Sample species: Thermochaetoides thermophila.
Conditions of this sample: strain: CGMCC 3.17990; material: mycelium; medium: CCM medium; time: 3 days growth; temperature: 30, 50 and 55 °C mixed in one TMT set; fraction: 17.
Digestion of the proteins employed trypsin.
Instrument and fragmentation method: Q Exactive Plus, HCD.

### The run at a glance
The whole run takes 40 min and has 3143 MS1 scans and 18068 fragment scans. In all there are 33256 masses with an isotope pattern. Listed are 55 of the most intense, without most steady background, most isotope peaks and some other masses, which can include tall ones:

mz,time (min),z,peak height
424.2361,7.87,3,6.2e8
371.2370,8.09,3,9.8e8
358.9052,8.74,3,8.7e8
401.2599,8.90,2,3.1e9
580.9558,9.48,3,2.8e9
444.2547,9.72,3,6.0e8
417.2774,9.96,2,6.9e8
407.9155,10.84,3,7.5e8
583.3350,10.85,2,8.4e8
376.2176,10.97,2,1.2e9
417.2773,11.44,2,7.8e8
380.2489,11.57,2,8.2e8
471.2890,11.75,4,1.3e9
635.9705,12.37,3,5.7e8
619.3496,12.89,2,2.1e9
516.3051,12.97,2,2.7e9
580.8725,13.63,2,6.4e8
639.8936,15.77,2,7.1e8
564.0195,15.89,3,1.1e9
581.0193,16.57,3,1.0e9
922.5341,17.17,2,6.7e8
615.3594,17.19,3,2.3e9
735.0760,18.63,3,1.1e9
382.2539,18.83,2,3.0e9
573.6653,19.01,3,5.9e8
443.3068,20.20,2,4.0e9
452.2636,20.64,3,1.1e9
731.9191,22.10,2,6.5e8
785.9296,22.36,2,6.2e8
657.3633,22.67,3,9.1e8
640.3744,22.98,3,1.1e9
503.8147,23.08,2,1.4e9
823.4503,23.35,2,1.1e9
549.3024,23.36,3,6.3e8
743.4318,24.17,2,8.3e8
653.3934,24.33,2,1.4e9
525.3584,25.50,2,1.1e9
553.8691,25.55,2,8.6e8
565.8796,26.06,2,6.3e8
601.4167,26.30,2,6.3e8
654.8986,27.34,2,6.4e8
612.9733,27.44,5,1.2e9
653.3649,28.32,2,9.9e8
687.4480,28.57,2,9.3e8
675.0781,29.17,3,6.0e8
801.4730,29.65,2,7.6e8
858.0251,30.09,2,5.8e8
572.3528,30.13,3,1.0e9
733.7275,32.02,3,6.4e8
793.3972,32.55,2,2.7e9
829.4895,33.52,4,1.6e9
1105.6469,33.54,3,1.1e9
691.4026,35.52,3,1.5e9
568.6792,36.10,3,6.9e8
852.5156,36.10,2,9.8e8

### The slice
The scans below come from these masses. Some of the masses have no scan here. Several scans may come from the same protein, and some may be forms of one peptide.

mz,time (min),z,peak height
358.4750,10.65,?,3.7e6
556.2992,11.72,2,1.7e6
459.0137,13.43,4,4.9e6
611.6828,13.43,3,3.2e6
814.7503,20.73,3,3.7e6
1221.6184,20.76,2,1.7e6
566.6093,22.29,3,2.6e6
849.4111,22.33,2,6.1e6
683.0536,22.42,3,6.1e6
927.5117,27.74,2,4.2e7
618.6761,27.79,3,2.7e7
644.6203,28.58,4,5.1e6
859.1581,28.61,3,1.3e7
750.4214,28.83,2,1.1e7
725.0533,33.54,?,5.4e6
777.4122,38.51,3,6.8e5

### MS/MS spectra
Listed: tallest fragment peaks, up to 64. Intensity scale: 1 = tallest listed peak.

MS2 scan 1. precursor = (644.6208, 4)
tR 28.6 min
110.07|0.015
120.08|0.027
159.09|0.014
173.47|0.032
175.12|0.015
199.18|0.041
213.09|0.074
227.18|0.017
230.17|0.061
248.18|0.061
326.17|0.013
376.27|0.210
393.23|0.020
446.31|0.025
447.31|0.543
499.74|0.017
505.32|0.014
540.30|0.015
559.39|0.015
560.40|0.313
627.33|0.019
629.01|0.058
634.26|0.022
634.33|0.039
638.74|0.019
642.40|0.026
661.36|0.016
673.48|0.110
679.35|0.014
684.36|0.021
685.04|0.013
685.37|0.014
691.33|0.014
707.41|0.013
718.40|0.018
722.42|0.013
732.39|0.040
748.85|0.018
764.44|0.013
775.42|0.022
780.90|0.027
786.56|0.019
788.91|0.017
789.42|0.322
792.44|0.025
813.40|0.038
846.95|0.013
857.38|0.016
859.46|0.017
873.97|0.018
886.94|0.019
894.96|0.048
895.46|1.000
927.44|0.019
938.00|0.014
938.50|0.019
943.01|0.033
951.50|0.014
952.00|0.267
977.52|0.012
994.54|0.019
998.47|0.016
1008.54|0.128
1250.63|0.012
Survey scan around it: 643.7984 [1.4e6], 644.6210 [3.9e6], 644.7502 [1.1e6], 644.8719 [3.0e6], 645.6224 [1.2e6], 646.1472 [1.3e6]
Candidates:
1. (tmt)-YFSGENAIRPVNPDILIAK(tmt) [near certain]
Protein: DNA-directed RNA polymerases I and III subunit RPAC1 (CTHT_0057070, G0SCF9, Chaetomium thermophilum)
Fragment assignments: y1 +K(tmt) at 376.27, y2 +A at 447.31, y3 +I at 560.40, y4 +L at 673.48, y5 +I at 786.56, b1 +(tmt)-Y at 393.23, b2 +F at 540.30, b3 +S at 627.33, b4 +G at 684.36, b5 +E at 813.40, b6 +N at 927.44, b7 +A at 998.47, b9++ +IR at 634.33, b11++ +PV at 732.39, b12++ +N at 789.42, b14++ +PD at 895.46, b15++ +I at 952.00, b16++ +L at 1008.54, b9-NH3 at 1250.63, b12-NH3++ at 780.90, b14-NH3++ at 886.94, internal IL-CO at 199.18, internal PD at 213.09, internal IL at 227.18, internal PDI at 326.17, imm F at 120.08, cleaved tag at 230.17

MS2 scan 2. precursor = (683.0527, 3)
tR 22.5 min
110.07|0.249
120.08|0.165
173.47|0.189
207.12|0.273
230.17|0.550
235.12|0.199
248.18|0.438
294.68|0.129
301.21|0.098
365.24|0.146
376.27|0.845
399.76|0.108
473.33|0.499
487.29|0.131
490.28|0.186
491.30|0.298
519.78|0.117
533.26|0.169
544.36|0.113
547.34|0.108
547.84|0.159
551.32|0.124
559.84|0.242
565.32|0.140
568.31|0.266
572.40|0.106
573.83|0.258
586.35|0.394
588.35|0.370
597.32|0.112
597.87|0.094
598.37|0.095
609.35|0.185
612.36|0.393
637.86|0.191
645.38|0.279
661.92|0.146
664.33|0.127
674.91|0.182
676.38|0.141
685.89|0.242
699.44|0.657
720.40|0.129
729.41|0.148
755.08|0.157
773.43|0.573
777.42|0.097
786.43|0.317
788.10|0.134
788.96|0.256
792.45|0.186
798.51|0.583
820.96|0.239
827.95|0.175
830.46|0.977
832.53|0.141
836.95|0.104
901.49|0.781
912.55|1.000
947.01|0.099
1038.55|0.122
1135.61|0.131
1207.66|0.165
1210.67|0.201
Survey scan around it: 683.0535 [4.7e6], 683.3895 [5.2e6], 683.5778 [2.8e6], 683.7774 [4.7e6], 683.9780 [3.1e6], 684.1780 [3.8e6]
Candidates:
1. (tmt)-AWVLVNPHAGPGGADK(tmt) [near certain]
Protein: DAGKc domain-containing protein (CTHT_0031500, G0S4M1, Chaetomium thermophilum)
Fragment assignments: y1 +K(tmt) at 376.27, y2 +D at 491.30, y5 +GGA at 676.38, y6 +P at 773.43, y7 +G at 830.46, y8 +A at 901.49, y9 +H at 1038.55, y9++ at 519.78, y10 +P at 1135.61, y10++ at 568.31, b1 +(tmt)-A at 301.21, b2 +W at 487.29, b3 +V at 586.35, b4 +L at 699.44, b5 +V at 798.51, b6 +N at 912.55, b8++ +PH at 573.83, b9++ +A at 609.35, b10++ +G at 637.86, b8-NH3++ at 565.32, internal PH-CO at 207.12, internal PH at 235.12, imm H at 110.07, cleaved tag at 230.17

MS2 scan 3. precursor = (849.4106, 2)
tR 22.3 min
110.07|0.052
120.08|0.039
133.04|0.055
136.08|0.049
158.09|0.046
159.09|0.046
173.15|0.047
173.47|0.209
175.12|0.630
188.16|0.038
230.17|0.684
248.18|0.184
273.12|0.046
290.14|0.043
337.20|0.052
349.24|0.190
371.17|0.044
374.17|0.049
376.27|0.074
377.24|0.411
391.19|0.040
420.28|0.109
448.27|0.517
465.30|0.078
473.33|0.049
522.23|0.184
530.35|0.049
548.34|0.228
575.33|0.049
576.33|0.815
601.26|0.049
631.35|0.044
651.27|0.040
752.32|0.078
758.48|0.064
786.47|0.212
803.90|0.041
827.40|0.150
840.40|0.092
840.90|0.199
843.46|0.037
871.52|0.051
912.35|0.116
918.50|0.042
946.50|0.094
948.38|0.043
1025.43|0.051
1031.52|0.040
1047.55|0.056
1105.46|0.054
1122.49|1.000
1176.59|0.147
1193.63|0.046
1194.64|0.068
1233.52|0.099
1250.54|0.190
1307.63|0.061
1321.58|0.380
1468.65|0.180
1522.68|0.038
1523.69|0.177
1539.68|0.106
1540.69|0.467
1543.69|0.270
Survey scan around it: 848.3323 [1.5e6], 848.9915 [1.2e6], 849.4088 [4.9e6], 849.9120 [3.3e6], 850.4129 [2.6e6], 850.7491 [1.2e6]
Candidates:
1. (tmt)-FAQPLC(cam)TEMTDR [near certain]
Protein: CRAL-TRIO domain-containing protein (CTHT_0037480, G0S7Y8, Chaetomium thermophilum)
Fragment assignments: y1 +R at 175.12, y2 +D at 290.14, y3 +T at 391.19, y4 +M at 522.23, y5 +E at 651.27, y6 +T at 752.32, y7 +C(cam) at 912.35, y8 +L at 1025.43, y9 +P at 1122.49, y10 +Q at 1250.54, y11 +A at 1321.58, b1 +(tmt)-F at 377.24, b2 +A at 448.27, b3 +Q at 576.33, b5 +PL at 786.47, b6 +C(cam) at 946.50, b7 +T at 1047.55, b8 +E at 1176.59, b9 +M at 1307.63, b11 +TD at 1523.69, y1-NH3 at 158.09, y2-NH3 at 273.12, y3-NH3 at 374.17, y9-NH3 at 1105.46, y10-NH3 at 1233.52, a1 at 349.24, a2 at 420.28, a3 at 548.34, a6 at 918.50, p-H2O++ at 840.40, p-NH3++ at 840.90, internal PLC(cam) at 371.17, internal PLC(cam)TE at 601.26, imm F at 120.08, imm C(cam) at 133.04, cleaved tag at 230.17

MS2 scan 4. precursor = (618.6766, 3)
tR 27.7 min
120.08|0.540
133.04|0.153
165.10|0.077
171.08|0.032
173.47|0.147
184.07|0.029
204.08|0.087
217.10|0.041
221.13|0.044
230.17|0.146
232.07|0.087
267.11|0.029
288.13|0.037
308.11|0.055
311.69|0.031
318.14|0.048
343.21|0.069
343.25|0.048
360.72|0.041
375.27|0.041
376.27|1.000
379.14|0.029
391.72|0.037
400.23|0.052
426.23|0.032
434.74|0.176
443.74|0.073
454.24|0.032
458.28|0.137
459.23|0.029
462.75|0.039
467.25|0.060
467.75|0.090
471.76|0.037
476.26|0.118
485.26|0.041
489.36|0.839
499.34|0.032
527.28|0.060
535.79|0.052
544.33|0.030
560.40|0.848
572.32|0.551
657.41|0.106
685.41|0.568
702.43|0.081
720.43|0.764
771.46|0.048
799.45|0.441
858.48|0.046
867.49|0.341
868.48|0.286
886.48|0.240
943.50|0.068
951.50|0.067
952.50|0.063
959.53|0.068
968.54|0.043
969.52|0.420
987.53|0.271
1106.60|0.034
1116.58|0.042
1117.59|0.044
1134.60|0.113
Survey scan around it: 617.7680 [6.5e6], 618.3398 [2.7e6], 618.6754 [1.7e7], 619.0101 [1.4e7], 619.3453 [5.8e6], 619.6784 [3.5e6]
Candidates:
1. (tmt)-LDNLNSTFC(cam)AIK(tmt) [near certain]
Protein: aspartyl aminopeptidase (CTHT_0070450, G0SHL4, Chaetomium thermophilum)
Fragment assignments: y1 +K(tmt) at 376.27, y2 +I at 489.36, y3 +A at 560.40, y4 +C(cam) at 720.43, y4++ at 360.72, y5 +F at 867.49, y6 +T at 968.54, b1 +(tmt)-L at 343.25, b2 +D at 458.28, b3 +N at 572.32, b4 +L at 685.41, b5 +N at 799.45, b6 +S at 886.48, b7 +T at 987.53, b8 +F at 1134.60, y6-NH3++ at 476.26, b7-H2O at 969.52, b8-H2O at 1116.58, a3 at 544.33, a4 at 657.41, a6 at 858.48, a7 at 959.53, a8 at 1106.60, internal C(cam)A-CO at 204.08, internal C(cam)A at 232.07, internal FC(cam) at 308.11, internal FC(cam)A at 379.14, imm F at 120.08, imm C(cam) at 133.04, cleaved tag at 230.17, b8-H2O isotope at 1117.59

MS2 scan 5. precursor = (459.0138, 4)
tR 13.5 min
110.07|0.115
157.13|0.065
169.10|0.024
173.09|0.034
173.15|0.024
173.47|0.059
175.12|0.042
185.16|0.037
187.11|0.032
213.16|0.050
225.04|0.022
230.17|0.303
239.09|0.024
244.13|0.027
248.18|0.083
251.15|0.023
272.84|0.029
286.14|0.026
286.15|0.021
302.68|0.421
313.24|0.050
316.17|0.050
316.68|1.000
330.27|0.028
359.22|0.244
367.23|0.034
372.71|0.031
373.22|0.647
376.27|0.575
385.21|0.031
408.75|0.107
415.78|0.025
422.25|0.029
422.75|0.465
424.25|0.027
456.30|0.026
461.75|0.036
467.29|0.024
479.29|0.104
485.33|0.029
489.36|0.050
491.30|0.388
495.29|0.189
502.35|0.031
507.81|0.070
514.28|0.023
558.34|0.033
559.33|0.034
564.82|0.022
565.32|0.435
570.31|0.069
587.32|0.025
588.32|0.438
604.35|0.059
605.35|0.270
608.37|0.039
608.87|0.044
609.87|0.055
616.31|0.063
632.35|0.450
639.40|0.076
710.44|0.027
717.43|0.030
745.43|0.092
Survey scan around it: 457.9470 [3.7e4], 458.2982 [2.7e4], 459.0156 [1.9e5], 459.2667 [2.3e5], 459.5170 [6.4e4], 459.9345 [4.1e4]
Candidates:
1. (tmt)-HGAHIVLGDVNDK(tmt) [near certain]
Protein: NAD(P)-binding protein (CTHT_0014720, G0S1T2, Chaetomium thermophilum)
Fragment assignments: y1 +K(tmt) at 376.27, y2 +D at 491.30, y3 +N at 605.35, b1 +(tmt)-H at 367.23, b2 +G at 424.25, b3 +A at 495.29, b4 +H at 632.35, b4++ at 316.68, b5 +I at 745.43, b5++ at 373.22, b6++ +V at 422.75, b7++ +L at 479.29, b8++ +G at 507.81, b9++ +D at 565.32, y3-NH3 at 588.32, a3 at 467.29, a4 at 604.35, a5 at 717.43, internal IV-CO at 185.16, internal IV at 213.16, internal HI at 251.15, internal LGD at 286.14, internal VLGD at 385.21, imm H at 110.07, cleaved tag at 230.17

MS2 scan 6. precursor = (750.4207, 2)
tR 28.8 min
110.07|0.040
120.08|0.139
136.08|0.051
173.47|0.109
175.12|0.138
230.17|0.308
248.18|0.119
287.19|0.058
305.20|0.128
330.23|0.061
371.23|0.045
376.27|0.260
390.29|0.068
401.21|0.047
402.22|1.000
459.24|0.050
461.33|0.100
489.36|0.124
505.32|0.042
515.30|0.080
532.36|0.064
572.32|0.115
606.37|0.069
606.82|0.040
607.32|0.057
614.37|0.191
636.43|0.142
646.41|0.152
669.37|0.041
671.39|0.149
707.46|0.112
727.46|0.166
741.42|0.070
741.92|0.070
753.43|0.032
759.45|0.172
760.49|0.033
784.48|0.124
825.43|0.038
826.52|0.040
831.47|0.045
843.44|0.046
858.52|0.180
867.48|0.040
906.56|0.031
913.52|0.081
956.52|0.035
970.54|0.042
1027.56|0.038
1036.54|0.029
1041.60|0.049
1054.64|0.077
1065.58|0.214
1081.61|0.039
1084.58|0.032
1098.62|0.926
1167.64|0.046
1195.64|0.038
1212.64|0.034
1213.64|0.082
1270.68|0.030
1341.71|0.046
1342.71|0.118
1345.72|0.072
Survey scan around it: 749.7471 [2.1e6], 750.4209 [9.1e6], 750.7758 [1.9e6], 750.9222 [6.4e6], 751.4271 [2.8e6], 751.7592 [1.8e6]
Candidates:
1. (tmt)-GN(deam)GPISSLANALR [near certain]
Protein: 2-isopropylmalate synthase (CTHT_0012270, G0S142, Chaetomium thermophilum)
Fragment assignments: y1 +R at 175.12, y8 at 831.47, y10 +PI at 1041.60, y11 +G at 1098.62, y12 +N(deam) at 1213.64, b1 +(tmt)-G at 287.19, b2 +N(deam) at 402.22, b3 +G at 459.24, b5 +PI at 669.37, b7 +SS at 843.44, b8 +L at 956.52, b9 +A at 1027.56, b11 +NA at 1212.64, y11-NH3 at 1081.61, y12-H2O at 1195.64, b7-H2O at 825.43, p-H2O++ at 741.42, cleaved tag at 230.17, p-H2O++ isotope at 741.92

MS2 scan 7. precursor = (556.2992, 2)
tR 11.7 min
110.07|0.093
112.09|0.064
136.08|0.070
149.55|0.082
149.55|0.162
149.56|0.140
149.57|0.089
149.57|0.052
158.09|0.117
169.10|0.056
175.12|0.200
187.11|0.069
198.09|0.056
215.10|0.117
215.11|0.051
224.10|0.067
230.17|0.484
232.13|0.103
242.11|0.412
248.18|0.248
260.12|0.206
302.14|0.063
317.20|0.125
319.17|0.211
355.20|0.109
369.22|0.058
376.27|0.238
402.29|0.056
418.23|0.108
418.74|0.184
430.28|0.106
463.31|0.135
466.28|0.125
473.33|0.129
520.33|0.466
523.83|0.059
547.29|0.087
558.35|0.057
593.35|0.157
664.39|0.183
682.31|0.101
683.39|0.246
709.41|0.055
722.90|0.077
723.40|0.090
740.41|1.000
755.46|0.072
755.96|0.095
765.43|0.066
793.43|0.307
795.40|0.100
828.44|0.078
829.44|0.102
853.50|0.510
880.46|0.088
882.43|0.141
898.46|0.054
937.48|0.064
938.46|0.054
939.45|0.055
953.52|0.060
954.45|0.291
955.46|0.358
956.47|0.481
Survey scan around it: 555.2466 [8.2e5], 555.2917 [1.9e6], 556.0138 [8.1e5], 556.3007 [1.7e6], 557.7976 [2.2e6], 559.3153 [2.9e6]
Candidates:
1. (tmt)-SIYAESGR [near certain]
Protein: Filamentation protein (CTHT_0025140, G0S5Q9, Chaetomium thermophilum)
Fragment assignments: y1 +R at 175.12, y3 +SG at 319.17, y6 +YAE at 682.31, y7 +I at 795.40, b1 +(tmt)-S at 317.20, b2 +I at 430.28, b3 +Y at 593.35, b4 +A at 664.39, b5 +E at 793.43, b6 +S at 880.46, b7 +G at 937.48, y1-NH3 at 158.09, y2-NH3 at 215.11, y3-NH3 at 302.14, a2 at 402.29, a5 at 765.43, p-H2O++ at 547.29, imm R-NH3 at 112.09, imm Y at 136.08, cleaved tag at 230.17

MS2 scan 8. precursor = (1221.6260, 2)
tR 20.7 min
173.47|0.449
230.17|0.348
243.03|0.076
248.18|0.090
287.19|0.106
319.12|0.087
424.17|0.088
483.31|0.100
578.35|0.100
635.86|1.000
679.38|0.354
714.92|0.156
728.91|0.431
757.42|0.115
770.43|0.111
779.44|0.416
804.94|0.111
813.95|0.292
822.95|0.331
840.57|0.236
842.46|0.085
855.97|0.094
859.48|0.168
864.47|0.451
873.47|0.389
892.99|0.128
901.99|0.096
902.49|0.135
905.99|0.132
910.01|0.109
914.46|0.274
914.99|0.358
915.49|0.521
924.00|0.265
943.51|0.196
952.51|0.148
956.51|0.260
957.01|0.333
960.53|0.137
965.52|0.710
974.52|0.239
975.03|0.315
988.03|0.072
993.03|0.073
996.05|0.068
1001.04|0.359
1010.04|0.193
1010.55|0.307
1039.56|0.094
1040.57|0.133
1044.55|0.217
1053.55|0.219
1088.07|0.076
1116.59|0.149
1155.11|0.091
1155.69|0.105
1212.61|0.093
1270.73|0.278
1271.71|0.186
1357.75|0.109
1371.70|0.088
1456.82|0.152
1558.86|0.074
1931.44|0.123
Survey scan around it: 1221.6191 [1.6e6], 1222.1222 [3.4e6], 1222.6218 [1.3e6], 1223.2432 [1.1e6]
Candidates:
1. (tmt)-GPVK(tmt)WEDSVTSTTTASSGSS [near certain]
Protein: Histone transcription regulator 3 homolog (CTHT_0035880, G0S723, Chaetomium thermophilum)
Fragment assignments: y5 at 424.17, b1 +(tmt)-G at 287.19, b3 +PV at 483.31, b4 +K(tmt) at 840.57, b6 +WE at 1155.69, b8 +DS at 1357.75, b9 +V at 1456.82, b10++ +T at 779.44, b11++ +S at 822.95, b12++ +T at 873.47, b13++ +T at 924.00, b14++ +T at 974.52, b15++ +A at 1010.04, b16++ +S at 1053.55, y4-H2O at 319.12, b10-H2O++ at 770.43, b11-H2O++ at 813.95, b12-H2O++ at 864.47, b13-H2O++ at 914.99, b14-H2O++ at 965.52, b15-H2O++ at 1001.04, b16-H2O++ at 1044.55, b17-H2O++ at 1088.07, b18-H2O++ at 1116.59, p-H2O++ at 1212.61, cleaved tag at 230.17, b13-H2O++ isotope at 915.49, b14++ isotope at 975.03, b15++ isotope at 1010.55

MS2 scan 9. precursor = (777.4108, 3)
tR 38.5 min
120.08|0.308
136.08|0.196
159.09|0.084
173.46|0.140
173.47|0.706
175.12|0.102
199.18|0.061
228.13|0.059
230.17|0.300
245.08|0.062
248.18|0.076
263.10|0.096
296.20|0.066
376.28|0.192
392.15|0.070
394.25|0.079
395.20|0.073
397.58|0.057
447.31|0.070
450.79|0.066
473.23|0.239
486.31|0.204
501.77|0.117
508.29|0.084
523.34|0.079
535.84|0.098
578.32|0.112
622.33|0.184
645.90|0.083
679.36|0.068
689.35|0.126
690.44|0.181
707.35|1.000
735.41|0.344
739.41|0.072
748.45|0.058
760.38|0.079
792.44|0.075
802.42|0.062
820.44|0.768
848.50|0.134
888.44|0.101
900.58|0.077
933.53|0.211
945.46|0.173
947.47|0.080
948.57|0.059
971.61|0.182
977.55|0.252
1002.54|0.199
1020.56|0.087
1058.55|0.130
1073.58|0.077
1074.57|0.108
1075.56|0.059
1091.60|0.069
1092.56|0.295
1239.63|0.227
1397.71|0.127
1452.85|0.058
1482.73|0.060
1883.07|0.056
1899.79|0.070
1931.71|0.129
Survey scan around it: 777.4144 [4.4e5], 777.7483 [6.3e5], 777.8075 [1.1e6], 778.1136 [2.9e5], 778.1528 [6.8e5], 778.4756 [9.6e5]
Candidates:
1. (tmt)-NAYELISAFDEIINLGYR [near certain]
Protein: Coatomer subunit delta (CTHT_0026330, G0S6I4, Chaetomium thermophilum)
Fragment assignments: y1 +R at 175.12, y3 +GY at 395.20, y4 +L at 508.29, y5 +N at 622.33, y6 +I at 735.41, y7 +I at 848.50, y8 +E at 977.55, y9 +D at 1092.56, y10 +F at 1239.63, y12 +SA at 1397.71, b3 +(tmt)-NAY at 578.32, b4 +E at 707.35, b5 +L at 820.44, b6 +I at 933.53, b7 +S at 1020.56, b8 +A at 1091.60, b11 +FDE at 1482.73, y9-NH3 at 1075.56, b4-H2O at 689.35, b5-H2O at 802.42, b7-H2O at 1002.54, b8-H2O at 1073.58, b8-NH3 at 1074.57, a4 at 679.36, internal IN at 228.13, internal DE at 245.08, internal FD at 263.10, internal FDE at 392.15, imm F at 120.08, imm Y at 136.08, cleaved tag at 230.17

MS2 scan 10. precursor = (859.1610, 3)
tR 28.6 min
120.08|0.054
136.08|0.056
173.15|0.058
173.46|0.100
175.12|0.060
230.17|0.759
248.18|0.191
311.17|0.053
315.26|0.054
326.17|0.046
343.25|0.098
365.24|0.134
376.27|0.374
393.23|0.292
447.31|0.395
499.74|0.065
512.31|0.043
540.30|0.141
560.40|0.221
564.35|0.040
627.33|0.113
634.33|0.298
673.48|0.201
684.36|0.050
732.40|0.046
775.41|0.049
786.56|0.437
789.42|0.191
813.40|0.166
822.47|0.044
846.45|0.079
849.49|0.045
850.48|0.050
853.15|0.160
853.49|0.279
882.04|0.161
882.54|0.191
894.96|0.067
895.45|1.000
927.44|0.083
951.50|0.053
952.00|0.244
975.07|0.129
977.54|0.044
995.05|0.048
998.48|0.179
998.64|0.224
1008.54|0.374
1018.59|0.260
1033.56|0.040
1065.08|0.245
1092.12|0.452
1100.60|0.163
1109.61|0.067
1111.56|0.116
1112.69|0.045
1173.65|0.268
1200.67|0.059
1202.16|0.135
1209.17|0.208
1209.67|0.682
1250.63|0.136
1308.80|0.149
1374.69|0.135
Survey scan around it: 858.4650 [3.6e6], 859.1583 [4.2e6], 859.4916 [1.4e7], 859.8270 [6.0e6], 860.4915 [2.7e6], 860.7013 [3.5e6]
Same neutral mass as scan 1, in a different charge state and at about the same time. Shared peaks include scan 1's b14++, b15++, b16++, y1, y2, y3, y4 and y5.
Candidates:
1. (tmt)-YFSGENAIRPVNPDILIAK(tmt) [near certain]
Protein: DNA-directed RNA polymerases I and III subunit RPAC1 (CTHT_0057070, G0SCF9, Chaetomium thermophilum)
Fragment assignments: y1 +K(tmt) at 376.27, y2 +A at 447.31, y3 +I at 560.40, y4 +L at 673.48, y5 +I at 786.56, y7 +PD at 998.64, y8 +N at 1112.69, y10 +PV at 1308.80, y14++ at 882.04, y16++ +GE at 975.07, y17++ +S at 1018.59, y18++ +F at 1092.12, b1 +(tmt)-Y at 393.23, b2 +F at 540.30, b3 +S at 627.33, b4 +G at 684.36, b5 +E at 813.40, b6 +N at 927.44, b7 +A at 998.48, b8 +I at 1111.56, b9++ +R at 634.33, b11++ +PV at 732.40, b12++ +N at 789.42, b14++ +PD at 895.45, b15++ +I at 952.00, b16++ +L at 1008.54, b17++ +I at 1065.08, b18++ +A at 1100.60, b9-NH3 at 1250.63, a1 at 365.24, a2 at 512.31, p-H2O+++ at 853.15, p-NH3+++ at 853.49, internal PVN at 311.17, internal PDI at 326.17, imm F at 120.08, imm Y at 136.08, cleaved tag at 230.17, y14++ isotope at 882.54

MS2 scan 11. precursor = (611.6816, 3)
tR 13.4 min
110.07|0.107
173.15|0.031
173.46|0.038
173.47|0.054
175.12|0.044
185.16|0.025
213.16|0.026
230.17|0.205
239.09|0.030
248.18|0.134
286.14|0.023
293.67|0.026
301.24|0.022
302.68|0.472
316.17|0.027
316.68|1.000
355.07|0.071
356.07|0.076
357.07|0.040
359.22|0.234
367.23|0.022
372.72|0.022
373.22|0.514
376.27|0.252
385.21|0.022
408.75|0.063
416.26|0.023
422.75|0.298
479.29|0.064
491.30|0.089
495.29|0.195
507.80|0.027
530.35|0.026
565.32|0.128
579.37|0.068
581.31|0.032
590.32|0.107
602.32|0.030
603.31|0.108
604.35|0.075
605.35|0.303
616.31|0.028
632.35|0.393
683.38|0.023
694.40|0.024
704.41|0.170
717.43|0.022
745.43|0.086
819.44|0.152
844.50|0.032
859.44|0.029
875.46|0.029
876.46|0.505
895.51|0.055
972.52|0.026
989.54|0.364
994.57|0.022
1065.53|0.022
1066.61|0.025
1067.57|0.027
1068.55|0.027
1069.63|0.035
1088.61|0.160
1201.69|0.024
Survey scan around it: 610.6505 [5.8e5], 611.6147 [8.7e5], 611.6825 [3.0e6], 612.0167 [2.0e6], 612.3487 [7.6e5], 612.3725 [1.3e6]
The same neutral mass as scan 5, in a different charge state and at about the same time. The peaks in common include that scan's b5++, b6++, b7++, b8++, b9++, y1, y2 and y3.
Candidates:
1. (tmt)-HGAHIVLGDVNDK(tmt) [near certain]
Protein: NAD(P)-binding protein (CTHT_0014720, G0S1T2, Chaetomium thermophilum)
Fragment assignments: y1 +K(tmt) at 376.27, y2 +D at 491.30, y3 +N at 605.35, y4 +V at 704.41, y5 +D at 819.44, y6 +G at 876.46, y7 +L at 989.54, y8 +V at 1088.61, y9 +I at 1201.69, b1 +(tmt)-H at 367.23, b3 +GA at 495.29, b4 +H at 632.35, b4++ at 316.68, b5 +I at 745.43, b5++ at 373.22, b6 +V at 844.50, b6++ at 422.75, b7++ +L at 479.29, b8++ +G at 507.80, b9++ +D at 565.32, y6-NH3 at 859.44, y7-NH3 at 972.52, a4 at 604.35, a5 at 717.43, internal IV-CO at 185.16, internal IV at 213.16, internal LGD at 286.14, internal VLGD at 385.21, imm H at 110.07, cleaved tag at 230.17

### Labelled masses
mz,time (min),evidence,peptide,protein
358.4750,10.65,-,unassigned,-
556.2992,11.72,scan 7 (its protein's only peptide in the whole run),(tmt)-SIYAESGR,Filamentation protein (G0S5Q9) (rests on one peptide)
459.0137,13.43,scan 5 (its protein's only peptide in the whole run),(tmt)-HGAHIVLGDVNDK(tmt),NAD(P)-binding protein (G0S1T2) (rests on one peptide)
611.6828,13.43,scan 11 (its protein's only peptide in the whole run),(tmt)-HGAHIVLGDVNDK(tmt),NAD(P)-binding protein (G0S1T2) (rests on one peptide)
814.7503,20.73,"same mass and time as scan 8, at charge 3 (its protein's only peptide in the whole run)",(tmt)-GPVK(tmt)WEDSVTSTTTASSGSS,Histone transcription regulator 3 homolog (G0S723) (rests on one peptide)
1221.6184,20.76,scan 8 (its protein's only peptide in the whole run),(tmt)-GPVK(tmt)WEDSVTSTTTASSGSS,Histone transcription regulator 3 homolog (G0S723) (rests on one peptide)
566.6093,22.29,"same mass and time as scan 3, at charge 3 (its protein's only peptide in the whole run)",(tmt)-FAQPLC(cam)TEMTDR,CRAL-TRIO domain-containing protein (G0S7Y8) (rests on one peptide)
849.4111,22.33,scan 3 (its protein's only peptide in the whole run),(tmt)-FAQPLC(cam)TEMTDR,CRAL-TRIO domain-containing protein (G0S7Y8) (rests on one peptide)
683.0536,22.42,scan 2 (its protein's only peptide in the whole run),(tmt)-AWVLVNPHAGPGGADK(tmt),DAGKc domain-containing protein (G0S4M1) (rests on one peptide)
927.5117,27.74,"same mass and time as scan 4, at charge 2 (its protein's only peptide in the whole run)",(tmt)-LDNLNSTFC(cam)AIK(tmt),aspartyl aminopeptidase (G0SHL4) (rests on one peptide)
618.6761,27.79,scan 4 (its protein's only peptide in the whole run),(tmt)-LDNLNSTFC(cam)AIK(tmt),aspartyl aminopeptidase (G0SHL4) (rests on one peptide)
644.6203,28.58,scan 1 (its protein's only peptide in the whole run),(tmt)-YFSGENAIRPVNPDILIAK(tmt),DNA-directed RNA polymerases I and III subunit RPAC1 (G0SCF9) (rests on one peptide)
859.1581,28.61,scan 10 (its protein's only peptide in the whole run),(tmt)-YFSGENAIRPVNPDILIAK(tmt),DNA-directed RNA polymerases I and III subunit RPAC1 (G0SCF9) (rests on one peptide)
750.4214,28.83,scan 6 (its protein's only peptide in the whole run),(tmt)-GN(deam)GPISSLANALR,2-isopropylmalate synthase (G0S142) (rests on one peptide)
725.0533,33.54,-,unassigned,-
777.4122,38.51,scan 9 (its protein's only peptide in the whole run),(tmt)-NAYELISAFDEIINLGYR,Coatomer subunit delta (G0S6I4) (rests on one peptide)